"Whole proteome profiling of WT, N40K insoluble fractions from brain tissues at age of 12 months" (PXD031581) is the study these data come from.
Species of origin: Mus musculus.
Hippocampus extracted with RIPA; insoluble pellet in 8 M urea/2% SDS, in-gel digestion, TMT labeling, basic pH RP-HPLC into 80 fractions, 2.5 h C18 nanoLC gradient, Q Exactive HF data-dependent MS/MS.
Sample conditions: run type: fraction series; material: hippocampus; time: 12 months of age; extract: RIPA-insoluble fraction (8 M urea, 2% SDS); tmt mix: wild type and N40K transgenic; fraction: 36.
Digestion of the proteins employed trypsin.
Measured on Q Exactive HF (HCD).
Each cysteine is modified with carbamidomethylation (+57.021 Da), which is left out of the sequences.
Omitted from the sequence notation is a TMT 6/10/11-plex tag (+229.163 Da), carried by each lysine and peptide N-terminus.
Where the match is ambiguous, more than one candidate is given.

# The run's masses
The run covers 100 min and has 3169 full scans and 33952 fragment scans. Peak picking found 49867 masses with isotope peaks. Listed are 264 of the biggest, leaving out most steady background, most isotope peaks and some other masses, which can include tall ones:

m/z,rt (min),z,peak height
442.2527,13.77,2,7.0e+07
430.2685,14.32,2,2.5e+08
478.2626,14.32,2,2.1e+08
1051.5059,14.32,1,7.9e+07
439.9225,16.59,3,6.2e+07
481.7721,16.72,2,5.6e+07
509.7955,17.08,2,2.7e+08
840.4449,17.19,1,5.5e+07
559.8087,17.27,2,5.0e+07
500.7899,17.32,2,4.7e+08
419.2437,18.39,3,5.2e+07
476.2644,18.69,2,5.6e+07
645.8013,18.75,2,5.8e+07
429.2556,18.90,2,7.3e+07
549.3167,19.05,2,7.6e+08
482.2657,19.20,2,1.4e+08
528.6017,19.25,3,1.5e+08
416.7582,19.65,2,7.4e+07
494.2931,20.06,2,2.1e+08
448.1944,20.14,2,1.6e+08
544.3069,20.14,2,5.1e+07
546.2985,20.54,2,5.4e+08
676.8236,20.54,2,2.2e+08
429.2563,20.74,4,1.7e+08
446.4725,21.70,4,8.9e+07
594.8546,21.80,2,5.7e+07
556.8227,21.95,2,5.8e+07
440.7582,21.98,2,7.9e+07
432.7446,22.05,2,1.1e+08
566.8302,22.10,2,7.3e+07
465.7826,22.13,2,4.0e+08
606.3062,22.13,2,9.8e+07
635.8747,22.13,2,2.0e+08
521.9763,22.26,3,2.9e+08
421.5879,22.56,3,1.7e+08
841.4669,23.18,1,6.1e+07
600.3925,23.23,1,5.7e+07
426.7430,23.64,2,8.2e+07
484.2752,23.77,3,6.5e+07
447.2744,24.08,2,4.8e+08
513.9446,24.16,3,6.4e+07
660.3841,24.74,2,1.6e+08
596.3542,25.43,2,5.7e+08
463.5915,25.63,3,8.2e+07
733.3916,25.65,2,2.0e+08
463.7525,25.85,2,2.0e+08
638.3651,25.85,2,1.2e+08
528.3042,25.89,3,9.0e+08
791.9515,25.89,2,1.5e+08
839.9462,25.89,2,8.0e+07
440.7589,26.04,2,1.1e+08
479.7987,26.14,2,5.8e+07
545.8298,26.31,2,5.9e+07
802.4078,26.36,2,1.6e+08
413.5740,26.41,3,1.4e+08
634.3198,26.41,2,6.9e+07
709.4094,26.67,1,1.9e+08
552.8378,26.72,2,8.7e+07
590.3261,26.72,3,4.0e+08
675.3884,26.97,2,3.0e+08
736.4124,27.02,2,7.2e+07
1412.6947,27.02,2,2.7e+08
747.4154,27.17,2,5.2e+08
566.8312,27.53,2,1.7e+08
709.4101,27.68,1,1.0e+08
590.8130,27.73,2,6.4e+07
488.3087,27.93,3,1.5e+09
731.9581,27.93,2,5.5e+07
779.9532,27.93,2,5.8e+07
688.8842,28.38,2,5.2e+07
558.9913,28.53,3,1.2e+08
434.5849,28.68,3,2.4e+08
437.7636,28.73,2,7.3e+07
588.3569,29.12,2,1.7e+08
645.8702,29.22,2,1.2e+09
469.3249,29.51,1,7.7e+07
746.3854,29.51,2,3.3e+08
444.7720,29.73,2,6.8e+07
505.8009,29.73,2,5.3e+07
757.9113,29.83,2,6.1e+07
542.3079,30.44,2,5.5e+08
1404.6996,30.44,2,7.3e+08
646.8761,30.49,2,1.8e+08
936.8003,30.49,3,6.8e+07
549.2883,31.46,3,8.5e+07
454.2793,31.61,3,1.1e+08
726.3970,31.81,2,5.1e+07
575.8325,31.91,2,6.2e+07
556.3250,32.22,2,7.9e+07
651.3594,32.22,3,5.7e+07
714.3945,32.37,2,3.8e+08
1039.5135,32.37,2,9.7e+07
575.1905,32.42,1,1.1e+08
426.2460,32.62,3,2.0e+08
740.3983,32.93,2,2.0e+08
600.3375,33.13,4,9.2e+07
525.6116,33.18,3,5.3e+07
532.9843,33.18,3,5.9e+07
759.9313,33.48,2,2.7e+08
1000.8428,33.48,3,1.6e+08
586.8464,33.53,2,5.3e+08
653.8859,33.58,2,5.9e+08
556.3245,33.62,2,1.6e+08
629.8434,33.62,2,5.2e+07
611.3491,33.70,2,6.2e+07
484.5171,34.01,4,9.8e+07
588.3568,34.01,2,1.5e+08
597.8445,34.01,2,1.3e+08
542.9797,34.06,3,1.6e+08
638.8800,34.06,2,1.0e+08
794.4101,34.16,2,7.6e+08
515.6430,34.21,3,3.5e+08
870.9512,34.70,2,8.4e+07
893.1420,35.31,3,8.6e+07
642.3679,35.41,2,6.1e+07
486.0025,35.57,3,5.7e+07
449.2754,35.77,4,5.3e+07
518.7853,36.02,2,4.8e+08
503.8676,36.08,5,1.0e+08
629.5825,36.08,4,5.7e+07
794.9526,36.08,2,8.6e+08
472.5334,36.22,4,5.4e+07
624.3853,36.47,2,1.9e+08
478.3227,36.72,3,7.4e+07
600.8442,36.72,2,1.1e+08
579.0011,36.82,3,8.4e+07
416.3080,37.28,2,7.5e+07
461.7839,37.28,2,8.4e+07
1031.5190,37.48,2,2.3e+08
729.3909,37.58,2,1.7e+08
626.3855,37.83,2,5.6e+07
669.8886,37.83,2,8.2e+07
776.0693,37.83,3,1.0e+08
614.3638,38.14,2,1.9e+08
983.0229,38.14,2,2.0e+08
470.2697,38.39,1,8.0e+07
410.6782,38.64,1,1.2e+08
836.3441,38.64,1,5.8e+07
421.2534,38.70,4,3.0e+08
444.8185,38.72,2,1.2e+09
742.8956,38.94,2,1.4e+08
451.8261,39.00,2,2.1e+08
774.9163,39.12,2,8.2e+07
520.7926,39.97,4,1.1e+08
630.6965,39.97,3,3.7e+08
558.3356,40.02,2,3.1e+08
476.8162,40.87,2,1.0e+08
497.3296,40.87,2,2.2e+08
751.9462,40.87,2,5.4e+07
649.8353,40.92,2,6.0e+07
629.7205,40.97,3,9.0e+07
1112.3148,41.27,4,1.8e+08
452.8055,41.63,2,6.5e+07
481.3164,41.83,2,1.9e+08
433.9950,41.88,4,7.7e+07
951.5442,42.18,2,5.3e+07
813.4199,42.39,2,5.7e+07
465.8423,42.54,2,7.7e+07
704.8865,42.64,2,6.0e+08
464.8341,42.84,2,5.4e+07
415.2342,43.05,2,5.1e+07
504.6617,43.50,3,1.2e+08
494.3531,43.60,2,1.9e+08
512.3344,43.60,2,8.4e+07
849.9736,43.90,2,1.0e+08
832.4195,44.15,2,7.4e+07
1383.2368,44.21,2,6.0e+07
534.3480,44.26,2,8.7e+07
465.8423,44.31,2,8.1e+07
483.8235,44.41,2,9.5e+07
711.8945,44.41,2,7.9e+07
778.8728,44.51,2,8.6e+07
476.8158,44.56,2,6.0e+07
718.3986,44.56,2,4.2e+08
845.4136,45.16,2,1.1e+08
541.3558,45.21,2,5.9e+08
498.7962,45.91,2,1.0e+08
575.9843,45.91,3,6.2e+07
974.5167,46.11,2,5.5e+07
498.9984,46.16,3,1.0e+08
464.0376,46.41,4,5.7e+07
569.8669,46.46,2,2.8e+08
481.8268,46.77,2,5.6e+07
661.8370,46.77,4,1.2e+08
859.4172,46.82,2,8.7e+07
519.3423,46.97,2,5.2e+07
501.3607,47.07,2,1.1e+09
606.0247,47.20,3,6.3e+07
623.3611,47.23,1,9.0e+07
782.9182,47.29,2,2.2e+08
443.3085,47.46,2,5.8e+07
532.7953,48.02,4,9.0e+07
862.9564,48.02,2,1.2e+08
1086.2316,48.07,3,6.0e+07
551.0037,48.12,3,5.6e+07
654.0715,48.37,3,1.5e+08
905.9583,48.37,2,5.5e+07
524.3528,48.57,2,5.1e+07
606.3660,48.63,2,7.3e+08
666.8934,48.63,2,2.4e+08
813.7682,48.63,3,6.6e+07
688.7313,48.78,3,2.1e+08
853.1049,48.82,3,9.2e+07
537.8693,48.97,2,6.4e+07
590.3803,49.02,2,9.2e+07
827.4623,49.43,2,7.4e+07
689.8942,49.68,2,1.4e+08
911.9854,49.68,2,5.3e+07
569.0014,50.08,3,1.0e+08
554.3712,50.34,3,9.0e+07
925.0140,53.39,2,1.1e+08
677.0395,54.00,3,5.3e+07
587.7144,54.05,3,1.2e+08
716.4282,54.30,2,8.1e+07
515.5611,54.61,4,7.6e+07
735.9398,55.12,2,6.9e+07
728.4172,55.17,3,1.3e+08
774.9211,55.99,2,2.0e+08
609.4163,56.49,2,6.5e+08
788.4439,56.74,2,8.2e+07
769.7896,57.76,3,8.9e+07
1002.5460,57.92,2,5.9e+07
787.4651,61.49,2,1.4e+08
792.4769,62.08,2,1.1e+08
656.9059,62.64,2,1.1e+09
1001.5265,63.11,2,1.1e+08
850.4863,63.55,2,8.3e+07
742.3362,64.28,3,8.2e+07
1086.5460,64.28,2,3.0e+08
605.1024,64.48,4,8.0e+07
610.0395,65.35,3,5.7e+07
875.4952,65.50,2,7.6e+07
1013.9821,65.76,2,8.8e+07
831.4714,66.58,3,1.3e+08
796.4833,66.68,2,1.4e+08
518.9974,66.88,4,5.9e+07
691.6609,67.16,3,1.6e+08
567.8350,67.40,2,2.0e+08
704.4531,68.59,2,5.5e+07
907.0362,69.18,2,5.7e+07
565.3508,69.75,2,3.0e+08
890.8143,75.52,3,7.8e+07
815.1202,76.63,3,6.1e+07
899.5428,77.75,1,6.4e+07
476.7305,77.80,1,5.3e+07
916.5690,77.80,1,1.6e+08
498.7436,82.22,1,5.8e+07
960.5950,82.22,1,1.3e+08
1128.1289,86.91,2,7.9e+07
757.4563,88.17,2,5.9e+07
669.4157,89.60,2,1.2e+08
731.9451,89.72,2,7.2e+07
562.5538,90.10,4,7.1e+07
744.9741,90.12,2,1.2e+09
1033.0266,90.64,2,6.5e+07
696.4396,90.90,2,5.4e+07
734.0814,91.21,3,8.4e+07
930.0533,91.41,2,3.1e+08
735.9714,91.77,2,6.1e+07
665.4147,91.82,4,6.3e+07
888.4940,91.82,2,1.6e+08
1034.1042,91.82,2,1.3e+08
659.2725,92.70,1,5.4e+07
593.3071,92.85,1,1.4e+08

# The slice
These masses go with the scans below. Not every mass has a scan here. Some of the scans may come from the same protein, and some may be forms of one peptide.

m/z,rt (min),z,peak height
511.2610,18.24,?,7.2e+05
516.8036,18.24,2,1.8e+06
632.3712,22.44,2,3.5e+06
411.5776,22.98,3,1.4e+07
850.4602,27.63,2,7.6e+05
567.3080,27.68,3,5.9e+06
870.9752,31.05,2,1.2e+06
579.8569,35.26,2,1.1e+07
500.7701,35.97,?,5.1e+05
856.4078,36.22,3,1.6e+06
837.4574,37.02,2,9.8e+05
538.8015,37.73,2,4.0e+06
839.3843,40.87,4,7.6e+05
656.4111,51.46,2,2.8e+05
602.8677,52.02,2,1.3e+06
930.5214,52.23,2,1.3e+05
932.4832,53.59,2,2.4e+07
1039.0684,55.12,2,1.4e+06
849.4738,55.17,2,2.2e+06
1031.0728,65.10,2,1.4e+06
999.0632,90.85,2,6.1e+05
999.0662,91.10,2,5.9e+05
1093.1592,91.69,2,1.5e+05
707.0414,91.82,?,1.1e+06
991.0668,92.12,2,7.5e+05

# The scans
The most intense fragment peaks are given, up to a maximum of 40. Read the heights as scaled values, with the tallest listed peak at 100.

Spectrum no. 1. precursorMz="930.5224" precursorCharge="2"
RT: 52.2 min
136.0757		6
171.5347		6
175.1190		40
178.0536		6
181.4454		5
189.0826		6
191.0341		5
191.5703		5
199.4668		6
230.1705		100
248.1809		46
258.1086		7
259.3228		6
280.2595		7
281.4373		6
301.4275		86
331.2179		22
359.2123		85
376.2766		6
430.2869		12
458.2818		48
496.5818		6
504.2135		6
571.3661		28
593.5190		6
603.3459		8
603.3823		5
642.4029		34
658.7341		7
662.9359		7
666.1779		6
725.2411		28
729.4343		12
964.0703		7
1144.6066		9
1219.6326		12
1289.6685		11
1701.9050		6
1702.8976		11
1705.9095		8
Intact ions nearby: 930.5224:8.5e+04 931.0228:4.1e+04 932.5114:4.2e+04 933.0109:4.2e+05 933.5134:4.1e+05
Plausible peptides:
1. EVLASSQEALVVTER (99%)
Protein: Gremlin-2 (Grem2, O88273)
Peak annotations:
136.0757		6 unknown
171.5347		6 unknown
175.1190		40 y1
178.0536		6 unknown
181.4454		5 unknown
189.0826		6 unknown
191.0341		5 unknown
191.5703		5 unknown
199.4668		6 unknown
230.1705		100 tag ion
248.1809		46 unknown
258.1086		7 internal-QE
259.3228		6 unknown
280.2595		7 unknown
281.4373		6 unknown
301.4275		86 unknown
331.2179		22 a1
359.2123		85 b1
376.2766		6 unknown
430.2869		12 a2
458.2818		48 b2
496.5818		6 unknown
504.2135		6 unknown
571.3661		28 b3
593.5190		6 unknown
603.3459		8 y5
603.3823		5 unknown
642.4029		34 b4
658.7341		7 unknown
662.9359		7 unknown
666.1779		6 unknown
725.2411		28 unknown
729.4343		12 b5
964.0703		7 unknown
1144.6066		9 b9
1219.6326		12 unknown
1289.6685		11 y12
1701.9050		6 unknown
1702.8976		11 unknown
1705.9095		8 unknown

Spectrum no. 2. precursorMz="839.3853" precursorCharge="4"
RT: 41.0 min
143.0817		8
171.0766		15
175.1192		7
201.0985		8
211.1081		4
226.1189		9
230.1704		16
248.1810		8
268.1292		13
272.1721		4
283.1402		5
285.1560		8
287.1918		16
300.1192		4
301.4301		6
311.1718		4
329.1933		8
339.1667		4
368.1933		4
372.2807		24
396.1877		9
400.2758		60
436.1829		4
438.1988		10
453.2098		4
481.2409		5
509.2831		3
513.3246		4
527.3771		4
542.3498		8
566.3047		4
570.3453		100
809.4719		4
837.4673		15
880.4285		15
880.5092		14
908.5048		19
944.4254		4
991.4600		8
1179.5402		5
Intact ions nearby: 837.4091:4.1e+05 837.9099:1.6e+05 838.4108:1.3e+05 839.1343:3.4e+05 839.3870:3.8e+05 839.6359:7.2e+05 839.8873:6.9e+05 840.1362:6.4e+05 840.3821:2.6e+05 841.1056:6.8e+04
Plausible peptides: unassigned

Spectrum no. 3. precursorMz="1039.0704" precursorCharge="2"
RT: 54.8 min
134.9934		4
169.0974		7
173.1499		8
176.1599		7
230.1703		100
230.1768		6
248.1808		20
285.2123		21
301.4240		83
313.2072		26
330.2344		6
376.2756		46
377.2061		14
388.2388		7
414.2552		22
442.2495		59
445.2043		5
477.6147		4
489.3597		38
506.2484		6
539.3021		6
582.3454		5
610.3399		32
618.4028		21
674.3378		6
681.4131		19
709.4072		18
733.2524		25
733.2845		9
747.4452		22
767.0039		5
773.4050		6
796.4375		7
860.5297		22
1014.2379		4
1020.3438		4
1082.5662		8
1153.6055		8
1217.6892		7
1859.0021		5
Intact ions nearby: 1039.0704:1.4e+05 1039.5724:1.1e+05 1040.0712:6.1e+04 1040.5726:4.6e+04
Plausible peptides:
1. M[Oxidation]EPAVSSQAAIEELK (99%)
Protein: SH3 domain-containing kinase-binding protein 1 (Sh3kbp1, Q8R550)
Peak annotations:
134.9934		4 unknown
169.0974		7 unknown
173.1499		8 unknown
176.1599		7 unknown
230.1703		100 tag ion
230.1768		6 unknown
248.1808		20 unknown
285.2123		21 unknown
301.4240		83 unknown
313.2072		26 unknown
330.2344		6 unknown
376.2756		46 y1
377.2061		14 b1
388.2388		7 unknown
414.2552		22 unknown
442.2495		59 b2-CH4SO
445.2043		5 unknown
477.6147		4 unknown
489.3597		38 y2
506.2484		6 b2
539.3021		6 b3-CH4SO
582.3454		5 unknown
610.3399		32 b4-CH4SO
618.4028		21 y3
674.3378		6 b4
681.4131		19 unknown
709.4072		18 b5-CH4SO
733.2524		25 unknown
733.2845		9 unknown
747.4452		22 y4
767.0039		5 unknown
773.4050		6 b5
796.4375		7 b6-CH4SO
860.5297		22 y5
1014.2379		4 unknown
1020.3438		4 unknown
1082.5662		8 b9-CH4SO
1153.6055		8 b10-CH4SO
1217.6892		7 y9
1859.0021		5 unknown

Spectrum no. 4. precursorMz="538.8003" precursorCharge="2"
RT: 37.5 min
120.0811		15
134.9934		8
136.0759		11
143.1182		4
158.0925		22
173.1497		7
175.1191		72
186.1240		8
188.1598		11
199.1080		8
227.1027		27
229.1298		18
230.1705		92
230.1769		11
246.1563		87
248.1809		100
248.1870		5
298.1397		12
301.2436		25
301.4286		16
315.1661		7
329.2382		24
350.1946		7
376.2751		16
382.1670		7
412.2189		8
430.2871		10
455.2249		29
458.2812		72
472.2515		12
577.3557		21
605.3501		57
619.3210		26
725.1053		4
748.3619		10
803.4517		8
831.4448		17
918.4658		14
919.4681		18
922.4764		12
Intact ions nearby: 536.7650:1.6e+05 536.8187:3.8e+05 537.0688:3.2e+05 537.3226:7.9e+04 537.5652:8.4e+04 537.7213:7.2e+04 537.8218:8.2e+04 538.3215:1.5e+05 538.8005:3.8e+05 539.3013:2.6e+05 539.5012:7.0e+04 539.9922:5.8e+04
Plausible peptides:
1. VEFPEAR (99%)
Protein: BTB/POZ domain-containing adapter for CUL3-mediated RhoA degradation protein 3 (Kctd10, Q922M3) (or a close relative)
Peak annotations:
120.0811		15 Imm-F
134.9934		8 unknown
136.0759		11 unknown
143.1182		4 unknown
158.0925		22 y1-NH3
173.1497		7 unknown
175.1191		72 y1
186.1240		8 unknown
188.1598		11 unknown
199.1080		8 internal-PE-CO
227.1027		27 internal-PE
229.1298		18 y2-NH3
230.1705		92 tag ion
230.1769		11 unknown
246.1563		87 y2
248.1809		100 unknown
248.1870		5 unknown
298.1397		12 internal-PEA
301.2436		25 a1
301.4286		16 unknown
315.1661		7 unknown
329.2382		24 b1
350.1946		7 unknown
376.2751		16 unknown
382.1670		7 unknown
412.2189		8 unknown
430.2871		10 a2
455.2249		29 y4-NH3
458.2812		72 b2
472.2515		12 y4
577.3557		21 a3
605.3501		57 b3
619.3210		26 y5
725.1053		4 unknown
748.3619		10 y6
803.4517		8 a5
831.4448		17 b5
918.4658		14 unknown
919.4681		18 unknown
922.4764		12 unknown

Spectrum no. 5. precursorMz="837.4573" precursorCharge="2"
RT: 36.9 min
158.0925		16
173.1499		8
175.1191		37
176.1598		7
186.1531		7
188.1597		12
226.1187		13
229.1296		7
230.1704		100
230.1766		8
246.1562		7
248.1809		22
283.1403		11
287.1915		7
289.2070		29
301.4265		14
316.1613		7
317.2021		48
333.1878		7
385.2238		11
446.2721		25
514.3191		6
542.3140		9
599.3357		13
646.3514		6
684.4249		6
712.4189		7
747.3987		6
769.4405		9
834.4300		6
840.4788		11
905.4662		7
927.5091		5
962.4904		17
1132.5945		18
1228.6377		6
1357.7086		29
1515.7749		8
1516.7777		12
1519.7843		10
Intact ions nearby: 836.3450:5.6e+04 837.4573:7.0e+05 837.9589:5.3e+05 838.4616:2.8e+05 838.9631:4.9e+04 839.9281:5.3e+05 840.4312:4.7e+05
Plausible peptides:
1. SPQGLGASTAEISAR (99%)
Protein: Receptor-type tyrosine-protein phosphatase delta (Ptprd, Q64487)
Peak annotations:
158.0925		16 y1-NH3
173.1499		8 unknown
175.1191		37 y1
176.1598		7 unknown
186.1531		7 unknown
188.1597		12 unknown
226.1187		13 internal-PQ
229.1296		7 y2-NH3
230.1704		100 tag ion
230.1766		8 unknown
246.1562		7 y2
248.1809		22 unknown
283.1403		11 internal-PQG
287.1915		7 unknown
289.2070		29 a1
301.4265		14 unknown
316.1613		7 y3-NH3
317.2021		48 b1
333.1878		7 y3
385.2238		11 unknown
446.2721		25 y4
514.3191		6 a3
542.3140		9 b3
599.3357		13 b4
646.3514		6 y6
684.4249		6 a5
712.4189		7 b5
747.3987		6 y7
769.4405		9 b6
834.4300		6 y8
840.4788		11 b7
905.4662		7 y9
927.5091		5 b8
962.4904		17 y10
1132.5945		18 y12
1228.6377		6 b11
1357.7086		29 y14
1515.7749		8 unknown
1516.7777		12 unknown
1519.7843		10 unknown

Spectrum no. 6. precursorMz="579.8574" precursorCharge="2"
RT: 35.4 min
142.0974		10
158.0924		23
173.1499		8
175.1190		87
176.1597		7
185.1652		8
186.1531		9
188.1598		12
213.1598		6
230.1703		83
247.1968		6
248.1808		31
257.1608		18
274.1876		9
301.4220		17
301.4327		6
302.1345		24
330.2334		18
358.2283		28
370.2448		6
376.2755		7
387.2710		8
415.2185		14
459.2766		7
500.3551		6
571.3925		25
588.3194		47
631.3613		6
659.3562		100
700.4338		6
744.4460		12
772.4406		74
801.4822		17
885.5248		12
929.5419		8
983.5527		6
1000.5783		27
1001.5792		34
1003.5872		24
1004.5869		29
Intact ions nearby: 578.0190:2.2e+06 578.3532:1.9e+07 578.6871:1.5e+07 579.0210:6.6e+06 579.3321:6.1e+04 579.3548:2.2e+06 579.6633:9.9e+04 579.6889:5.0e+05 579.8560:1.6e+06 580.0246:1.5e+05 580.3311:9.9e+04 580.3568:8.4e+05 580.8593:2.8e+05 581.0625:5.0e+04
Plausible peptides:
1. QTEALIVR (99%)
Protein: Friend virus susceptibility protein 1 (Fv1, P70213)
Peak annotations:
142.0974		10 unknown
158.0924		23 y1-NH3
173.1499		8 unknown
175.1190		87 y1
176.1597		7 unknown
185.1652		8 internal-IV-CO
186.1531		9 unknown
188.1598		12 unknown
213.1598		6 internal-IV
230.1703		83 tag ion
247.1968		6 unknown
248.1808		31 unknown
257.1608		18 y2-NH3
274.1876		9 y2
301.4220		17 unknown
301.4327		6 unknown
302.1345		24 internal-TEA
330.2334		18 a1
358.2283		28 b1
370.2448		6 y3-NH3
376.2755		7 unknown
387.2710		8 y3
415.2185		14 internal-TEAL
459.2766		7 b2
500.3551		6 y4
571.3925		25 y5
588.3194		47 b3
631.3613		6 a4
659.3562		100 b4
700.4338		6 y6
744.4460		12 a5
772.4406		74 b5
801.4822		17 y7
885.5248		12 b6
929.5419		8 unknown
983.5527		6 unknown
1000.5783		27 unknown
1001.5792		34 unknown
1003.5872		24 unknown
1004.5869		29 unknown

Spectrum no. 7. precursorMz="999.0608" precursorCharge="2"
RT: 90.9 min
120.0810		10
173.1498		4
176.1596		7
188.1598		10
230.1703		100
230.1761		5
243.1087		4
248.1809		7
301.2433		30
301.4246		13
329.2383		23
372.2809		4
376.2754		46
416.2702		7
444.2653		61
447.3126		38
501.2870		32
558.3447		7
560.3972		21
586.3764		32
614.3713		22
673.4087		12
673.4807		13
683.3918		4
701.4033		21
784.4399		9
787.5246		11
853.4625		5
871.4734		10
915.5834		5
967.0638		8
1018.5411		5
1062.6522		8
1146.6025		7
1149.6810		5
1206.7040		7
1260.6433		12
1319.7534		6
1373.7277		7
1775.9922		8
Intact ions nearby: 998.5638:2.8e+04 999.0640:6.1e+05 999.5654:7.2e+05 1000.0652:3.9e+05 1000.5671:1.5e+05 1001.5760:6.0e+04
Plausible peptides:
1. VDGISM[Oxidation]SFQNLLAK (99%)
Protein: AP-3 complex subunit delta-1 (Ap3d1, O54774)
Peak annotations:
120.0810		10 Imm-F
173.1498		4 unknown
176.1596		7 unknown
188.1598		10 unknown
230.1703		100 tag ion
230.1761		5 unknown
243.1087		4 internal-QN
248.1809		7 unknown
301.2433		30 a1
301.4246		13 unknown
329.2383		23 b1
372.2809		4 unknown
376.2754		46 y1
416.2702		7 a2
444.2653		61 b2
447.3126		38 y2
501.2870		32 b3
558.3447		7 unknown
560.3972		21 y3
586.3764		32 a4
614.3713		22 b4
673.4087		12 a5
673.4807		13 y4
683.3918		4 b5-H2O
701.4033		21 b5
784.4399		9 b6-CH4SO
787.5246		11 y5
853.4625		5 unknown
871.4734		10 b7-CH4SO
915.5834		5 y6
967.0638		8 precursor-CH4SO++
1018.5411		5 b8-CH4SO
1062.6522		8 y7
1146.6025		7 b9-CH4SO
1149.6810		5 y8
1206.7040		7 unknown
1260.6433		12 b10-CH4SO
1319.7534		6 y10-CH4SO
1373.7277		7 b11-CH4SO
1775.9922		8 unknown

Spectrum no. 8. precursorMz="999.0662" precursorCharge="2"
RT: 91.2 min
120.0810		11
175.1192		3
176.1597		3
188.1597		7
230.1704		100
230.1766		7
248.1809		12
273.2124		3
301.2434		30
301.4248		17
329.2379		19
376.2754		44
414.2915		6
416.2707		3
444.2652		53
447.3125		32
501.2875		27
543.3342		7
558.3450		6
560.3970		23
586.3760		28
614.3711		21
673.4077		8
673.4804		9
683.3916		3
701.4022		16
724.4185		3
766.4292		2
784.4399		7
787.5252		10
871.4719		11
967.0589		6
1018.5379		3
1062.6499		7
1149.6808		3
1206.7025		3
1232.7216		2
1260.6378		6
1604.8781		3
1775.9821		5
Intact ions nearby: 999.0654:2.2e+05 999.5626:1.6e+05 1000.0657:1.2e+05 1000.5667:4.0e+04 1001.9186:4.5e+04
The same precursor as scan 7 and at about the same time. The peaks in common include scan 7's b5, y1, y2, y3, y4, y5, y7 and y8.
Plausible peptides:
1. VDGISM[Oxidation]SFQNLLAK (99%)
Protein: AP-3 complex subunit delta-1 (Ap3d1, O54774)
Peak annotations:
120.0810		11 Imm-F
175.1192		3 unknown
176.1597		3 unknown
188.1597		7 unknown
230.1704		100 tag ion
230.1766		7 unknown
248.1809		12 unknown
273.2124		3 unknown
301.2434		30 a1
301.4248		17 unknown
329.2379		19 b1
376.2754		44 y1
414.2915		6 unknown
416.2707		3 a2
444.2652		53 b2
447.3125		32 y2
501.2875		27 b3
543.3342		7 unknown
558.3450		6 unknown
560.3970		23 y3
586.3760		28 a4
614.3711		21 b4
673.4077		8 a5
673.4804		9 y4
683.3916		3 b5-H2O
701.4022		16 b5
724.4185		3 unknown
766.4292		2 unknown
784.4399		7 b6-CH4SO
787.5252		10 y5
871.4719		11 b7-CH4SO
967.0589		6 precursor-CH4SO++
1018.5379		3 b8-CH4SO
1062.6499		7 y7
1149.6808		3 y8
1206.7025		3 unknown
1232.7216		2 y9-CH4SO
1260.6378		6 b10-CH4SO
1604.8781		3 y13-CH4SO
1775.9821		5 unknown

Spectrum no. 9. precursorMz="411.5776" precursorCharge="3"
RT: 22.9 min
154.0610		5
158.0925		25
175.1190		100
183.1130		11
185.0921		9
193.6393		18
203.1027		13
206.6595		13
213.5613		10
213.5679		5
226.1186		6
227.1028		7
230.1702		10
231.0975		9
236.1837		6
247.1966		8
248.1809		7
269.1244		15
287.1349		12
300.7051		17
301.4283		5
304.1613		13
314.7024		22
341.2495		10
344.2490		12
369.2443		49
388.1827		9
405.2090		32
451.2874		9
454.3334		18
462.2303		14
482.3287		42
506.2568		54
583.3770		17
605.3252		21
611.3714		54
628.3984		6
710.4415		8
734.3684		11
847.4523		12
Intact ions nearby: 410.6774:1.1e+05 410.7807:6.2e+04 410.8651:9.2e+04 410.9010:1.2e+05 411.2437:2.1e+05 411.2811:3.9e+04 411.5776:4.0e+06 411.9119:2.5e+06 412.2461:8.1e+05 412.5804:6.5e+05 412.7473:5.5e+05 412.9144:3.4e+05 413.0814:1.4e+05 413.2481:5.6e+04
Plausible peptides:
1. RLEVTTER (99%)
Protein: Tenascin-R (Tnr, Q8BYI9)
Peak annotations:
154.0610		5 unknown
158.0925		25 y1-NH3
175.1190		100 y1
183.1130		11 unknown
185.0921		9 internal-TT-H2O
193.6393		18 b1++
203.1027		13 internal-TT
206.6595		13 unknown
213.5613		10 unknown
213.5679		5 unknown
226.1186		6 unknown
227.1028		7 unknown
230.1702		10 tag ion
231.0975		9 internal-TE
236.1837		6 unknown
247.1966		8 unknown
248.1809		7 unknown
269.1244		15 unknown
287.1349		12 y2-NH3
300.7051		17 unknown
301.4283		5 unknown
304.1613		13 y2
314.7024		22 b3++
341.2495		10 unknown
344.2490		12 unknown
369.2443		49 unknown
388.1827		9 y3-NH3
405.2090		32 y3
451.2874		9 unknown
454.3334		18 unknown
462.2303		14 unknown
482.3287		42 b2-NH3
506.2568		54 y4
583.3770		17 unknown
605.3252		21 y5
611.3714		54 b3-NH3
628.3984		6 b3
710.4415		8 b4-NH3
734.3684		11 y6
847.4523		12 y7

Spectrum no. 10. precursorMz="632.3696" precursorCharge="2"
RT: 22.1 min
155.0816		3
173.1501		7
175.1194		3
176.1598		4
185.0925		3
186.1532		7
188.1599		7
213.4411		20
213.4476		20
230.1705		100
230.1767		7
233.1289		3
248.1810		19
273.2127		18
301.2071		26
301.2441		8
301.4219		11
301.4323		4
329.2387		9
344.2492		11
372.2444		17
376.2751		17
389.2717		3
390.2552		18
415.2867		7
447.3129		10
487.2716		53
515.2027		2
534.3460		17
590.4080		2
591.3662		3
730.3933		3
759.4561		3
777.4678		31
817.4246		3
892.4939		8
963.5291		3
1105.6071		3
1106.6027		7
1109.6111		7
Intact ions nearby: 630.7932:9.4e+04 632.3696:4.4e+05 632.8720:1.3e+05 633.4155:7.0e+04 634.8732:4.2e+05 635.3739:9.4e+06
Plausible peptides:
1. AADGSVSAK (99%)
Protein: Noelin-2 (Olfm2, Q8BM13)
Peak annotations:
155.0816		3 unknown
173.1501		7 unknown
175.1194		3 unknown
176.1598		4 unknown
185.0925		3 unknown
186.1532		7 unknown
188.1599		7 unknown
213.4411		20 unknown
213.4476		20 unknown
230.1705		100 tag ion
230.1767		7 unknown
233.1289		3 unknown
248.1810		19 unknown
273.2127		18 a1
301.2071		26 b1
301.2441		8 unknown
301.4219		11 unknown
301.4323		4 unknown
329.2387		9 unknown
344.2492		11 a2
372.2444		17 b2
376.2751		17 y1
389.2717		3 unknown
390.2552		18 unknown
415.2867		7 unknown
447.3129		10 y2
487.2716		53 b3
515.2027		2 unknown
534.3460		17 y3
590.4080		2 unknown
591.3662		3 unknown
730.3933		3 b6
759.4561		3 y6-H2O
777.4678		31 y6
817.4246		3 b7
892.4939		8 y7
963.5291		3 y8
1105.6071		3 unknown
1106.6027		7 unknown
1109.6111		7 unknown

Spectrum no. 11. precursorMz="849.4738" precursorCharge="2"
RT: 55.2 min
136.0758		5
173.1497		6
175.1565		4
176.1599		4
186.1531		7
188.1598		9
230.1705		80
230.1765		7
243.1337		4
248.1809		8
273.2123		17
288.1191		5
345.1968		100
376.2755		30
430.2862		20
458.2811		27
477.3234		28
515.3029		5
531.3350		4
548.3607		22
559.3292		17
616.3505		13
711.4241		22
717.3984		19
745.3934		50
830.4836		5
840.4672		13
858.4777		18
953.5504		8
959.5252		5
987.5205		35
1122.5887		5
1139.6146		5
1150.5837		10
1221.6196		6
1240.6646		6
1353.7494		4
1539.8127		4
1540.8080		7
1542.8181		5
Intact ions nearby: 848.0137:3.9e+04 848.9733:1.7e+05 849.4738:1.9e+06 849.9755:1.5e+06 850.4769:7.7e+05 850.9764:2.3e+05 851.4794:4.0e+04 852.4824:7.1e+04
Plausible peptides:
1. DITGELEYATK (99%)
Protein: PITH domain-containing protein 1 (Pithd1, Q8BWR2)
Peak annotations:
136.0758		5 Imm-Y
173.1497		6 unknown
175.1565		4 unknown
176.1599		4 unknown
186.1531		7 unknown
188.1598		9 unknown
230.1705		80 tag ion
230.1765		7 unknown
243.1337		4 internal-EL
248.1809		8 unknown
273.2123		17 unknown
288.1191		5 internal-TGE
345.1968		100 b1
376.2755		30 y1
430.2862		20 a2
458.2811		27 b2
477.3234		28 y2
515.3029		5 unknown
531.3350		4 a3
548.3607		22 y3
559.3292		17 b3
616.3505		13 b4
711.4241		22 y4
717.3984		19 a5
745.3934		50 b5
830.4836		5 a6
840.4672		13 y5
858.4777		18 b6
953.5504		8 y6
959.5252		5 a7
987.5205		35 b7
1122.5887		5 y8-NH3
1139.6146		5 y8
1150.5837		10 b8
1221.6196		6 b9
1240.6646		6 y9
1353.7494		4 y10
1539.8127		4 unknown
1540.8080		7 unknown
1542.8181		5 unknown

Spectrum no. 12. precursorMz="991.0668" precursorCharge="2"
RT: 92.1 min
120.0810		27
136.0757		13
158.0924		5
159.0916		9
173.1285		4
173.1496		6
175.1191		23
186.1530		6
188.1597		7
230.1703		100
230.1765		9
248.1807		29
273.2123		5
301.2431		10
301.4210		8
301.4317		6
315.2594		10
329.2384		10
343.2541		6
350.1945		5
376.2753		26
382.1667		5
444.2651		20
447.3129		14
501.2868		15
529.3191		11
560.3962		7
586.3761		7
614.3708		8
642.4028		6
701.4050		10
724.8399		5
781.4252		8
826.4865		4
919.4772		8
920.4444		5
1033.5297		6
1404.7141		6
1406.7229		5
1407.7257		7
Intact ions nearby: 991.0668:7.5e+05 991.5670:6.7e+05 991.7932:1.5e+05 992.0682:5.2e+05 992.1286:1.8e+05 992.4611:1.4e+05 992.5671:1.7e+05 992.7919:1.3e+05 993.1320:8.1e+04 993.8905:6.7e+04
Against scan 7, this peptide measures about 15.99 Da lighter. Shared peaks include that scan's b1, b2, b3, b4, b5, y1, y2 and y3.
Plausible peptides:
1. VDGISMSFQNLLAK (99%)
Protein: AP-3 complex subunit delta-1 (Ap3d1, O54774)
Peak annotations:
120.0810		27 Imm-F
136.0757		13 unknown
158.0924		5 unknown
159.0916		9 unknown
173.1285		4 unknown
173.1496		6 unknown
175.1191		23 unknown
186.1530		6 unknown
188.1597		7 unknown
230.1703		100 tag ion
230.1765		9 unknown
248.1807		29 unknown
273.2123		5 unknown
301.2431		10 a1
301.4210		8 unknown
301.4317		6 unknown
315.2594		10 unknown
329.2384		10 b1
343.2541		6 unknown
350.1945		5 unknown
376.2753		26 y1
382.1667		5 unknown
444.2651		20 b2
447.3129		14 y2
501.2868		15 b3
529.3191		11 unknown
560.3962		7 y3
586.3761		7 a4
614.3708		8 b4
642.4028		6 unknown
701.4050		10 b5
724.8399		5 unknown
781.4252		8 unknown
826.4865		4 unknown
919.4772		8 b7
920.4444		5 unknown
1033.5297		6 unknown
1404.7141		6 b11-NH3
1406.7229		5 unknown
1407.7257		7 unknown

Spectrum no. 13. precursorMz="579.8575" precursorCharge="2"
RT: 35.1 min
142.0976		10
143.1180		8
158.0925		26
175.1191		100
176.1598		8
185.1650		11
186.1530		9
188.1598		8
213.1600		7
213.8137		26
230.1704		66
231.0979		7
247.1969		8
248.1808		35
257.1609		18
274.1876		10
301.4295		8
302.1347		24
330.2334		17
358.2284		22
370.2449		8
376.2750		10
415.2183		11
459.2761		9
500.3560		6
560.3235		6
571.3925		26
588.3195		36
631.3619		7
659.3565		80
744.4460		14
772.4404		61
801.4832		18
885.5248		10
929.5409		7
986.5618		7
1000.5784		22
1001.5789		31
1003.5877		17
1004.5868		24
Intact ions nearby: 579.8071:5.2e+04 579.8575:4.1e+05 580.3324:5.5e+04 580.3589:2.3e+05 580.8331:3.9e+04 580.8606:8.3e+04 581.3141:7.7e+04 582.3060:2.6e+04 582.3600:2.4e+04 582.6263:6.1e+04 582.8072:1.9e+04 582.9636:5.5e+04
Same precursor as scan 6 and at about the same time. The peaks in common include scan 6's b4, b5, b6, y1, y2, y4, y5 and y7.
Plausible peptides:
1. QTEALIVR (99%)
Protein: Friend virus susceptibility protein 1 (Fv1, P70213)
Peak annotations:
142.0976		10 unknown
143.1180		8 unknown
158.0925		26 y1-NH3
175.1191		100 y1
176.1598		8 unknown
185.1650		11 internal-IV-CO
186.1530		9 unknown
188.1598		8 unknown
213.1600		7 internal-IV
213.8137		26 unknown
230.1704		66 tag ion
231.0979		7 internal-TE
247.1969		8 unknown
248.1808		35 unknown
257.1609		18 y2-NH3
274.1876		10 y2
301.4295		8 unknown
302.1347		24 internal-TEA
330.2334		17 a1
358.2284		22 b1
370.2449		8 y3-NH3
376.2750		10 unknown
415.2183		11 internal-TEAL
459.2761		9 b2
500.3560		6 y4
560.3235		6 a3
571.3925		26 y5
588.3195		36 b3
631.3619		7 a4
659.3565		80 b4
744.4460		14 a5
772.4404		61 b5
801.4832		18 y7
885.5248		10 b6
929.5409		7 unknown
986.5618		7 unknown
1000.5784		22 unknown
1001.5789		31 unknown
1003.5877		17 unknown
1004.5868		24 unknown

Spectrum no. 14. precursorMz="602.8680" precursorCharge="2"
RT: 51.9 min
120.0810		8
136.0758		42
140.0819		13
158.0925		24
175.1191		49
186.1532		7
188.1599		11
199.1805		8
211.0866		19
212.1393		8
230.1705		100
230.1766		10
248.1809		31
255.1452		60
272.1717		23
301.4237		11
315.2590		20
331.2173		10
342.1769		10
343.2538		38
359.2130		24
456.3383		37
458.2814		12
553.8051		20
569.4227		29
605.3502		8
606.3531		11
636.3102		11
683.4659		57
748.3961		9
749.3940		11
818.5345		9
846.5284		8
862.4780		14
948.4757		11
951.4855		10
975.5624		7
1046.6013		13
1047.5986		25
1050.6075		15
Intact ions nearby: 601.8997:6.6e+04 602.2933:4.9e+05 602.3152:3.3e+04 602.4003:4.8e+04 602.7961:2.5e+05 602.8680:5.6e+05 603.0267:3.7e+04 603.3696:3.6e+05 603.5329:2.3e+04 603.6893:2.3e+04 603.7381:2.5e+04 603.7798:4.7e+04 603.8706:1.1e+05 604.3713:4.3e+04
Plausible peptides:
1. LILNYSPR (99%)
Protein: Tenascin-R (Tnr, Q8BYI9)
Peak annotations:
120.0810		8 unknown
136.0758		42 Imm-Y
140.0819		13 unknown
158.0925		24 y1-NH3
175.1191		49 y1
186.1532		7 unknown
188.1599		11 unknown
199.1805		8 unknown
211.0866		19 unknown
212.1393		8 unknown
230.1705		100 tag ion
230.1766		10 unknown
248.1809		31 unknown
255.1452		60 y2-NH3
272.1717		23 y2
301.4237		11 unknown
315.2590		20 a1
331.2173		10 unknown
342.1769		10 y3-NH3
343.2538		38 b1
359.2130		24 unknown
456.3383		37 b2
458.2814		12 unknown
553.8051		20 unknown
569.4227		29 b3
605.3502		8 unknown
606.3531		11 unknown
636.3102		11 y5
683.4659		57 b4
748.3961		9 unknown
749.3940		11 y6
818.5345		9 a5
846.5284		8 b5
862.4780		14 y7
948.4757		11 unknown
951.4855		10 unknown
975.5624		7 unknown
1046.6013		13 unknown
1047.5986		25 unknown
1050.6075		15 unknown

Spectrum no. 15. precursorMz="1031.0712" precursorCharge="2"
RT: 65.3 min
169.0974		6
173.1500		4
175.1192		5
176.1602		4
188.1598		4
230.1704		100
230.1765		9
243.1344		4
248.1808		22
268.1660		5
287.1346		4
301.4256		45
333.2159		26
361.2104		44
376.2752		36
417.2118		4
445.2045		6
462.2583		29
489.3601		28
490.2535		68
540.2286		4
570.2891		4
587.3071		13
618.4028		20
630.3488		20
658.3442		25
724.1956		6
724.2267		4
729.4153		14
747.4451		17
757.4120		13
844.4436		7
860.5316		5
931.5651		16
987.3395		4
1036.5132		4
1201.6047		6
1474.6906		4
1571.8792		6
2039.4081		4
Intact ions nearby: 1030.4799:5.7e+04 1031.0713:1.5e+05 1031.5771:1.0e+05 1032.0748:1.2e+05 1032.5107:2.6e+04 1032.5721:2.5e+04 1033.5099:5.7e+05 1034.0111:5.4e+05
Against scan 3, this peptide measures about 16.00 Da lighter. Shared peaks include scan 3's y1, y2, y3, y4 and y5. Shifted by that mass: scan 3's b1 to 361.2104, b2 to 490.2535, b4 to 658.3442, b5 to 757.4120.
Plausible peptides:
1. MEPAVSSQAAIEELK (99%)
Protein: SH3 domain-containing kinase-binding protein 1 (Sh3kbp1, Q8R550)
Peak annotations:
169.0974		6 internal-PA
173.1500		4 unknown
175.1192		5 unknown
176.1602		4 unknown
188.1598		4 unknown
230.1704		100 tag ion
230.1765		9 unknown
243.1344		4 internal-IE
248.1808		22 unknown
268.1660		5 internal-PAV
287.1346		4 internal-SQA
301.4256		45 unknown
333.2159		26 a1
361.2104		44 b1
376.2752		36 y1
417.2118		4 unknown
445.2045		6 unknown
462.2583		29 a2
489.3601		28 y2
490.2535		68 b2
540.2286		4 unknown
570.2891		4 internal-PAVSSQ
587.3071		13 b3
618.4028		20 y3
630.3488		20 a4
658.3442		25 b4
724.1956		6 unknown
724.2267		4 unknown
729.4153		14 a5
747.4451		17 y4
757.4120		13 b5
844.4436		7 b6
860.5316		5 y5
931.5651		16 y6
987.3395		4 unknown
1036.5132		4 unknown
1201.6047		6 b10
1474.6906		4 unknown
1571.8792		6 y13
2039.4081		4 unknown

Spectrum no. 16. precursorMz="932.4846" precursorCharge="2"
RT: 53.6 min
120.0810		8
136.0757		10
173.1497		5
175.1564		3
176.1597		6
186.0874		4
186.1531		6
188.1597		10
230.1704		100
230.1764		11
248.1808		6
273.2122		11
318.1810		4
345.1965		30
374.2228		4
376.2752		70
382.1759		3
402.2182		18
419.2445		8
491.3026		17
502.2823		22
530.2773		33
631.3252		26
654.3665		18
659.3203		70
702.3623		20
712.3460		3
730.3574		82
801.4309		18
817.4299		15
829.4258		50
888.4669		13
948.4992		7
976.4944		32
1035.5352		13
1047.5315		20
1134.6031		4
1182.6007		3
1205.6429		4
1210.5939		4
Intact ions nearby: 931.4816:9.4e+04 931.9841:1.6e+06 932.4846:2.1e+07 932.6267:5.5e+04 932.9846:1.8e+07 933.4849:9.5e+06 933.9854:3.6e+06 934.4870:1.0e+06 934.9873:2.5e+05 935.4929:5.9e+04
Plausible peptides:
1. DGQEAVFAYYDK (99%)
Protein: Tenascin-R (Tnr, Q8BYI9)
Peak annotations:
120.0810		8 Imm-F
136.0757		10 Imm-Y
173.1497		5 unknown
175.1564		3 unknown
176.1597		6 unknown
186.0874		4 internal-GQ
186.1531		6 unknown
188.1597		10 unknown
230.1704		100 tag ion
230.1764		11 unknown
248.1808		6 unknown
273.2122		11 unknown
318.1810		4 internal-AVF
345.1965		30 b1
374.2228		4 a2
376.2752		70 y1
382.1759		3 internal-FAY
402.2182		18 b2
419.2445		8 unknown
491.3026		17 y2
502.2823		22 a3
530.2773		33 b3
631.3252		26 a4
654.3665		18 y3
659.3203		70 b4
702.3623		20 a5
712.3460		3 b5-H2O
730.3574		82 b5
801.4309		18 a6
817.4299		15 y4
829.4258		50 b6
888.4669		13 y5
948.4992		7 a7
976.4944		32 b7
1035.5352		13 y6
1047.5315		20 b8
1134.6031		4 y7
1182.6007		3 a9
1205.6429		4 y8
1210.5939		4 b9

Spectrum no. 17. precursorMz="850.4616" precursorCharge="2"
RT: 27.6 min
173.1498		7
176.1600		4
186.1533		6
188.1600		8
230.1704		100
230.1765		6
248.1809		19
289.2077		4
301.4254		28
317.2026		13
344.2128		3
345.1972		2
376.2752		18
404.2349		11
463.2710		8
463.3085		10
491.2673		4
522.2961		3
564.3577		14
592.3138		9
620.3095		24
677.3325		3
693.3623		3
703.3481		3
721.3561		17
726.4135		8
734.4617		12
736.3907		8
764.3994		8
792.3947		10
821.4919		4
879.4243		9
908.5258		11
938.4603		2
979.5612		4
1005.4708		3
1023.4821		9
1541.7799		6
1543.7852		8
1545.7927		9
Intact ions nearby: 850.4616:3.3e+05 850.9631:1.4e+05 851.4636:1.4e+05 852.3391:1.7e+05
Plausible peptides:
1. SSSETASSGLTSK (99%)
Protein: CDKN2A-interacting protein (Cdkn2aip, Q8BI72)
Peak annotations:
173.1498		7 unknown
176.1600		4 unknown
186.1533		6 unknown
188.1600		8 unknown
230.1704		100 tag ion
230.1765		6 unknown
248.1809		19 unknown
289.2077		4 a1
301.4254		28 unknown
317.2026		13 b1
344.2128		3 unknown
345.1972		2 unknown
376.2752		18 y1
404.2349		11 b2
463.2710		8 a3
463.3085		10 y2
491.2673		4 b3
522.2961		3 unknown
564.3577		14 y3
592.3138		9 a4
620.3095		24 b4
677.3325		3 unknown
693.3623		3 a5
703.3481		3 b5-H2O
721.3561		17 b5
726.4135		8 unknown
734.4617		12 y5
736.3907		8 unknown
764.3994		8 a6
792.3947		10 b6
821.4919		4 y6
879.4243		9 b7
908.5258		11 y7
938.4603		2 unknown
979.5612		4 y8
1005.4708		3 b9-H2O
1023.4821		9 b9
1541.7799		6 unknown
1543.7852		8 unknown
1545.7927		9 unknown

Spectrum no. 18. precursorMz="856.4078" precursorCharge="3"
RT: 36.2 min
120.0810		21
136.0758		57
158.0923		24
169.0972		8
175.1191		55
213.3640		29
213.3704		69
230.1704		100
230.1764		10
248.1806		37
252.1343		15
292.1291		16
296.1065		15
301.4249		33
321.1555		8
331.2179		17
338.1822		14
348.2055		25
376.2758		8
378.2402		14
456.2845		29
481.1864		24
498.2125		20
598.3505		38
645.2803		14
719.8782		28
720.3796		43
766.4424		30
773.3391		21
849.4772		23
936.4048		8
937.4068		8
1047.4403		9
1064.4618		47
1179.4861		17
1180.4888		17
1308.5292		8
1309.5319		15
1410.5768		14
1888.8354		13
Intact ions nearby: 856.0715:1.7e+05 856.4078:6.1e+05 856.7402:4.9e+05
Plausible peptides:
1. TQRPAM[Oxidation]VQTEDQYQFCYR selected as M+1 (90%)
2. TQRP[Oxidation]AMVQTEDQYQFCYR selected as M+1 (5%)
Protein: Receptor-type tyrosine-protein phosphatase delta (Ptprd, Q64487)
Peak annotations (first sequence):
120.0810		21 Imm-F
136.0758		57 Imm-Y
158.0923		24 y1-NH3
169.0972		8 internal-PA
175.1191		55 y1
213.3640		29 unknown
213.3704		69 unknown
230.1704		100 tag ion
230.1764		10 unknown
248.1806		37 unknown
252.1343		15 unknown
292.1291		16 internal-QY
296.1065		15 unknown
301.4249		33 unknown
321.1555		8 y2-NH3
331.2179		17 b1
338.1822		14 y2
348.2055		25 b4-NH3++
376.2758		8 unknown
378.2402		14 unknown
456.2845		29 unknown
481.1864		24 y3-NH3
498.2125		20 y3
598.3505		38 b3-NH3
645.2803		14 y4
719.8782		28 unknown
720.3796		43 unknown
766.4424		30 b5-NH3
773.3391		21 y5
849.4772		23 unknown
936.4048		8 y6
937.4068		8 y6 isotope
1047.4403		9 y7-NH3
1064.4618		47 y7
1179.4861		17 y8
1180.4888		17 y8 isotope
1308.5292		8 y9
1309.5319		15 y9 isotope
1410.5768		14 unknown
1888.8354		13 unknown

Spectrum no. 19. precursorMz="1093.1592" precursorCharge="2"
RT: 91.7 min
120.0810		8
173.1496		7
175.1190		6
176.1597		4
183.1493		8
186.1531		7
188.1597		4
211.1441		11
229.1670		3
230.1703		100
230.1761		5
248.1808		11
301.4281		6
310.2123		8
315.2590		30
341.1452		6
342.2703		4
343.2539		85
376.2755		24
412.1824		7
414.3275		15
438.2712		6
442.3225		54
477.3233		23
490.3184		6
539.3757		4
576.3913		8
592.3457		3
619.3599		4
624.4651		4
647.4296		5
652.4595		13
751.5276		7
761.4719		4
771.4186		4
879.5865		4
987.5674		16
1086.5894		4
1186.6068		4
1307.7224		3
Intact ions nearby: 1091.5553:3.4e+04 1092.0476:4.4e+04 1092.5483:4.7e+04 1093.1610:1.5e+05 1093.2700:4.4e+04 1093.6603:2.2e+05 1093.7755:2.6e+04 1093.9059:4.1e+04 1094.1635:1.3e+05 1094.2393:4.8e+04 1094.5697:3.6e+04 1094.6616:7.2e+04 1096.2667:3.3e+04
Plausible peptides:
1. LVPLVQATFPENAVTK (99%)
Protein: Ankyrin-1 (Ank1, Q02357)
Peak annotations:
120.0810		8 Imm-F
173.1496		7 unknown
175.1190		6 unknown
176.1597		4 unknown
183.1493		8 internal-PL-CO
186.1531		7 unknown
188.1597		4 unknown
211.1441		11 internal-PL
229.1670		3 unknown
230.1703		100 tag ion
230.1761		5 unknown
248.1808		11 unknown
301.4281		6 unknown
310.2123		8 internal-VPL
315.2590		30 a1
341.1452		6 internal-PEN
342.2703		4 unknown
343.2539		85 b1
376.2755		24 y1
412.1824		7 internal-PENA
414.3275		15 a2
438.2712		6 internal-PLVQ
442.3225		54 b2
477.3233		23 y2
490.3184		6 unknown
539.3757		4 b3
576.3913		8 y3
592.3457		3 unknown
619.3599		4 unknown
624.4651		4 a4
647.4296		5 y4
652.4595		13 b4
751.5276		7 b5
761.4719		4 y5
771.4186		4 unknown
879.5865		4 b6
987.5674		16 y7
1086.5894		4 unknown
1186.6068		4 unknown
1307.7224		3 unknown

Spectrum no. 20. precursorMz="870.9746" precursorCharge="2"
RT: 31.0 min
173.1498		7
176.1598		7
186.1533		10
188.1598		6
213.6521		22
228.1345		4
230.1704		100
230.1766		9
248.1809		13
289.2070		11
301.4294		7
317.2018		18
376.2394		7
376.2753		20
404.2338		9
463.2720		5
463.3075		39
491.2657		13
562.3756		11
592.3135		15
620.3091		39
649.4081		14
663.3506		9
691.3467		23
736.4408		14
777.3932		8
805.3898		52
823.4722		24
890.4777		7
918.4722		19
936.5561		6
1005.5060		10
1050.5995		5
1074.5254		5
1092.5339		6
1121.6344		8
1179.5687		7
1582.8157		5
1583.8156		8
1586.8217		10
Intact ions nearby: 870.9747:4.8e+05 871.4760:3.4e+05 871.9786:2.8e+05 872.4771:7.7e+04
Plausible peptides:
1. SSSEANISSSVSK (99%)
Protein: CDKN2A-interacting protein (Cdkn2aip, Q8BI72)
Peak annotations:
173.1498		7 unknown
176.1598		7 unknown
186.1533		10 unknown
188.1598		6 unknown
213.6521		22 unknown
228.1345		4 internal-NI
230.1704		100 tag ion
230.1766		9 unknown
248.1809		13 unknown
289.2070		11 a1
301.4294		7 unknown
317.2018		18 b1
376.2394		7 a2
376.2753		20 y1
404.2338		9 b2
463.2720		5 a3
463.3075		39 y2
491.2657		13 b3
562.3756		11 y3
592.3135		15 a4
620.3091		39 b4
649.4081		14 y4
663.3506		9 a5
691.3467		23 b5
736.4408		14 y5
777.3932		8 a6
805.3898		52 b6
823.4722		24 y6
890.4777		7 a7
918.4722		19 b7
936.5561		6 y7
1005.5060		10 b8
1050.5995		5 y8
1074.5254		5 b9-H2O
1092.5339		6 b9
1121.6344		8 y9
1179.5687		7 b10
1582.8157		5 unknown
1583.8156		8 unknown
1586.8217		10 unknown

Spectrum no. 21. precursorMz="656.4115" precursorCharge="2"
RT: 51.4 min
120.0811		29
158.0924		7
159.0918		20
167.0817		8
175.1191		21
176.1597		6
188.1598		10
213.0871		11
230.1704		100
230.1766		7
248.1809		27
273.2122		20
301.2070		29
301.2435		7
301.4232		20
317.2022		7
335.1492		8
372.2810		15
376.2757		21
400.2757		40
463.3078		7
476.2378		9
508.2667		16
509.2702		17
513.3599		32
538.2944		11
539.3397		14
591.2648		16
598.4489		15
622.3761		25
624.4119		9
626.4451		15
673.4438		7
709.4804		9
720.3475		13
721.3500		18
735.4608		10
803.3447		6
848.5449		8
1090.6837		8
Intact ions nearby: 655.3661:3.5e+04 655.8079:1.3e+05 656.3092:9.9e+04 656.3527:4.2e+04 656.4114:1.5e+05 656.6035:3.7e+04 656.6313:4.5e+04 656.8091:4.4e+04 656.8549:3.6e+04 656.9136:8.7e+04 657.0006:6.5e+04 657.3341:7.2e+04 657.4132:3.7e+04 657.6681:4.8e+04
Plausible peptides:
1. AVLIM[Oxidation]YK (99%)
Protein: AP-3 complex subunit delta-1 (Ap3d1, O54774)
Peak annotations:
120.0811		29 unknown
158.0924		7 unknown
159.0918		20 unknown
167.0817		8 unknown
175.1191		21 unknown
176.1597		6 unknown
188.1598		10 unknown
213.0871		11 unknown
230.1704		100 tag ion
230.1766		7 unknown
248.1809		27 unknown
273.2122		20 a1
301.2070		29 b1
301.2435		7 unknown
301.4232		20 unknown
317.2022		7 unknown
335.1492		8 unknown
372.2810		15 a2
376.2757		21 y1
400.2757		40 b2
463.3078		7 unknown
476.2378		9 unknown
508.2667		16 unknown
509.2702		17 unknown
513.3599		32 b3
538.2944		11 unknown
539.3397		14 y2
591.2648		16 unknown
598.4489		15 a4
622.3761		25 y3-CH4SO
624.4119		9 precursor-CH4SO++
626.4451		15 b4
673.4438		7 unknown
709.4804		9 b5-CH4SO
720.3475		13 unknown
721.3500		18 unknown
735.4608		10 y4-CH4SO
803.3447		6 unknown
848.5449		8 y5-CH4SO
1090.6837		8 unknown
Probable co-eluting peptide: MDDPDFWR, 2+, precursor 655.81. Ions: 175.1191 y1 | 476.2378 b2 | 508.2667 y3 | 591.2648 b3 | 720.3475 y5 | 803.3447 b5

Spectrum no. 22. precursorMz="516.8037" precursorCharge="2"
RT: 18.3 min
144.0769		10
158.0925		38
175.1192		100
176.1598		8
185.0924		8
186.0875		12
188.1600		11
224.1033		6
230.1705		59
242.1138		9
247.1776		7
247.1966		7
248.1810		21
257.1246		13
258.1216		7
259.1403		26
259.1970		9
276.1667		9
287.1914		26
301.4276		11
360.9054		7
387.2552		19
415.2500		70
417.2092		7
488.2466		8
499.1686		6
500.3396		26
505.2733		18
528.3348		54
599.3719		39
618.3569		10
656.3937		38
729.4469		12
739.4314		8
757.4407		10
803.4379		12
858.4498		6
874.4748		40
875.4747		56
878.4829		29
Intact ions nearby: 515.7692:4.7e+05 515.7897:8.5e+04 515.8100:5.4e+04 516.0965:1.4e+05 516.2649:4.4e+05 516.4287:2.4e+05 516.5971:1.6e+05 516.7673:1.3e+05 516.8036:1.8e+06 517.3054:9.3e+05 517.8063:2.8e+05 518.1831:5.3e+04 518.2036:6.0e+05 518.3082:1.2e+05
Plausible peptides:
1. GQIAGTTR (99%)
Protein: Chemokine-like protein TAFA-5 (Tafa5, Q91WE9)
Peak annotations:
144.0769		10 unknown
158.0925		38 y1-NH3
175.1192		100 y1
176.1598		8 unknown
185.0924		8 unknown
186.0875		12 unknown
188.1600		11 unknown
224.1033		6 unknown
230.1705		59 tag ion
242.1138		9 unknown
247.1776		7 unknown
247.1966		7 unknown
248.1810		21 unknown
257.1246		13 unknown
258.1216		7 unknown
259.1403		26 y2-NH3
259.1970		9 a1
276.1667		9 y2
287.1914		26 b1
301.4276		11 unknown
360.9054		7 unknown
387.2552		19 a2
415.2500		70 b2
417.2092		7 y4-NH3
488.2466		8 y5-NH3
499.1686		6 unknown
500.3396		26 a3
505.2733		18 y5
528.3348		54 b3
599.3719		39 b4
618.3569		10 y6
656.3937		38 b5
729.4469		12 a6
739.4314		8 b6-H2O
757.4407		10 b6
803.4379		12 unknown
858.4498		6 unknown
874.4748		40 unknown
875.4747		56 unknown
878.4829		29 unknown

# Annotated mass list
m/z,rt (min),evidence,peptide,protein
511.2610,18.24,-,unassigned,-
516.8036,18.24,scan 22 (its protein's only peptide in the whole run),GQIAGTTR,Tafa5 (rests on one peptide)
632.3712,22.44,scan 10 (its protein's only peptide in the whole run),AADGSVSAK,Olfm2 (rests on one peptide)
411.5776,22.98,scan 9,RLEVTTER,Tnr
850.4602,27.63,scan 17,SSSETASSGLTSK,Cdkn2aip
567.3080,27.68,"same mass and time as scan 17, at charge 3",SSSETASSGLTSK,Cdkn2aip
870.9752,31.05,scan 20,SSSEANISSSVSK,Cdkn2aip
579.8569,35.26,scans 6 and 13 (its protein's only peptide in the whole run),QTEALIVR,Fv1 (rests on one peptide)
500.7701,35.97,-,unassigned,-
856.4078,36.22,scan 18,TQRPAM[Oxidation]VQTEDQYQFCYR selected as M+1 (site uncertain),Ptprd
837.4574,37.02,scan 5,SPQGLGASTAEISAR,Ptprd
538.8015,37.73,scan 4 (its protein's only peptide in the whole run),VEFPEAR,Kctd10 (or a close relative) (rests on one peptide)
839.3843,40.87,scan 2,unassigned,-
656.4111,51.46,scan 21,AVLIM[Oxidation]YK,Ap3d1
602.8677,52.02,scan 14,LILNYSPR,Tnr
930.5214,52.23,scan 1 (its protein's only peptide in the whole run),EVLASSQEALVVTER,Grem2 (rests on one peptide)
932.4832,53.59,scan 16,DGQEAVFAYYDK,Tnr
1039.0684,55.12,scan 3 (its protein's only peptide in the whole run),M[Oxidation]EPAVSSQAAIEELK,Sh3kbp1 (rests on one peptide)
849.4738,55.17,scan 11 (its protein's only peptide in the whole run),DITGELEYATK,Pithd1 (rests on one peptide)
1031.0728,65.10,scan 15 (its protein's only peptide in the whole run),MEPAVSSQAAIEELK,Sh3kbp1 (rests on one peptide)
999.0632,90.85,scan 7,VDGISM[Oxidation]SFQNLLAK,Ap3d1
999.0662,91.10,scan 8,VDGISM[Oxidation]SFQNLLAK,Ap3d1
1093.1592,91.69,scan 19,LVPLVQATFPENAVTK,Ank1
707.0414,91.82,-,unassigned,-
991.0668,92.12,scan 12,VDGISMSFQNLLAK,Ap3d1

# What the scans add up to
- Scans 5 and 18: 2 peptides of Receptor-type tyrosine-protein phosphatase delta (Ptprd, Q64487). These scans cover residues 589-603 and 1881-1898 of its 1912 residues.
- Scans 7, 8, 12 and 21: 2 peptides of AP-3 complex subunit delta-1 (Ap3d1, O54774). These scans cover residues 166-172 and 1120-1133 of its 1199 residues.
- Scans 9, 14 and 16: 3 peptides of Tenascin-R (Tnr, Q8BYI9). These scans cover residues 32-39, 804-811 and 1232-1243 of its 1358 residues.
- Scans 17 and 20: 2 peptides of CDKN2A-interacting protein (Cdkn2aip, Q8BI72). These scans cover residues 304-329 of its 563 residues.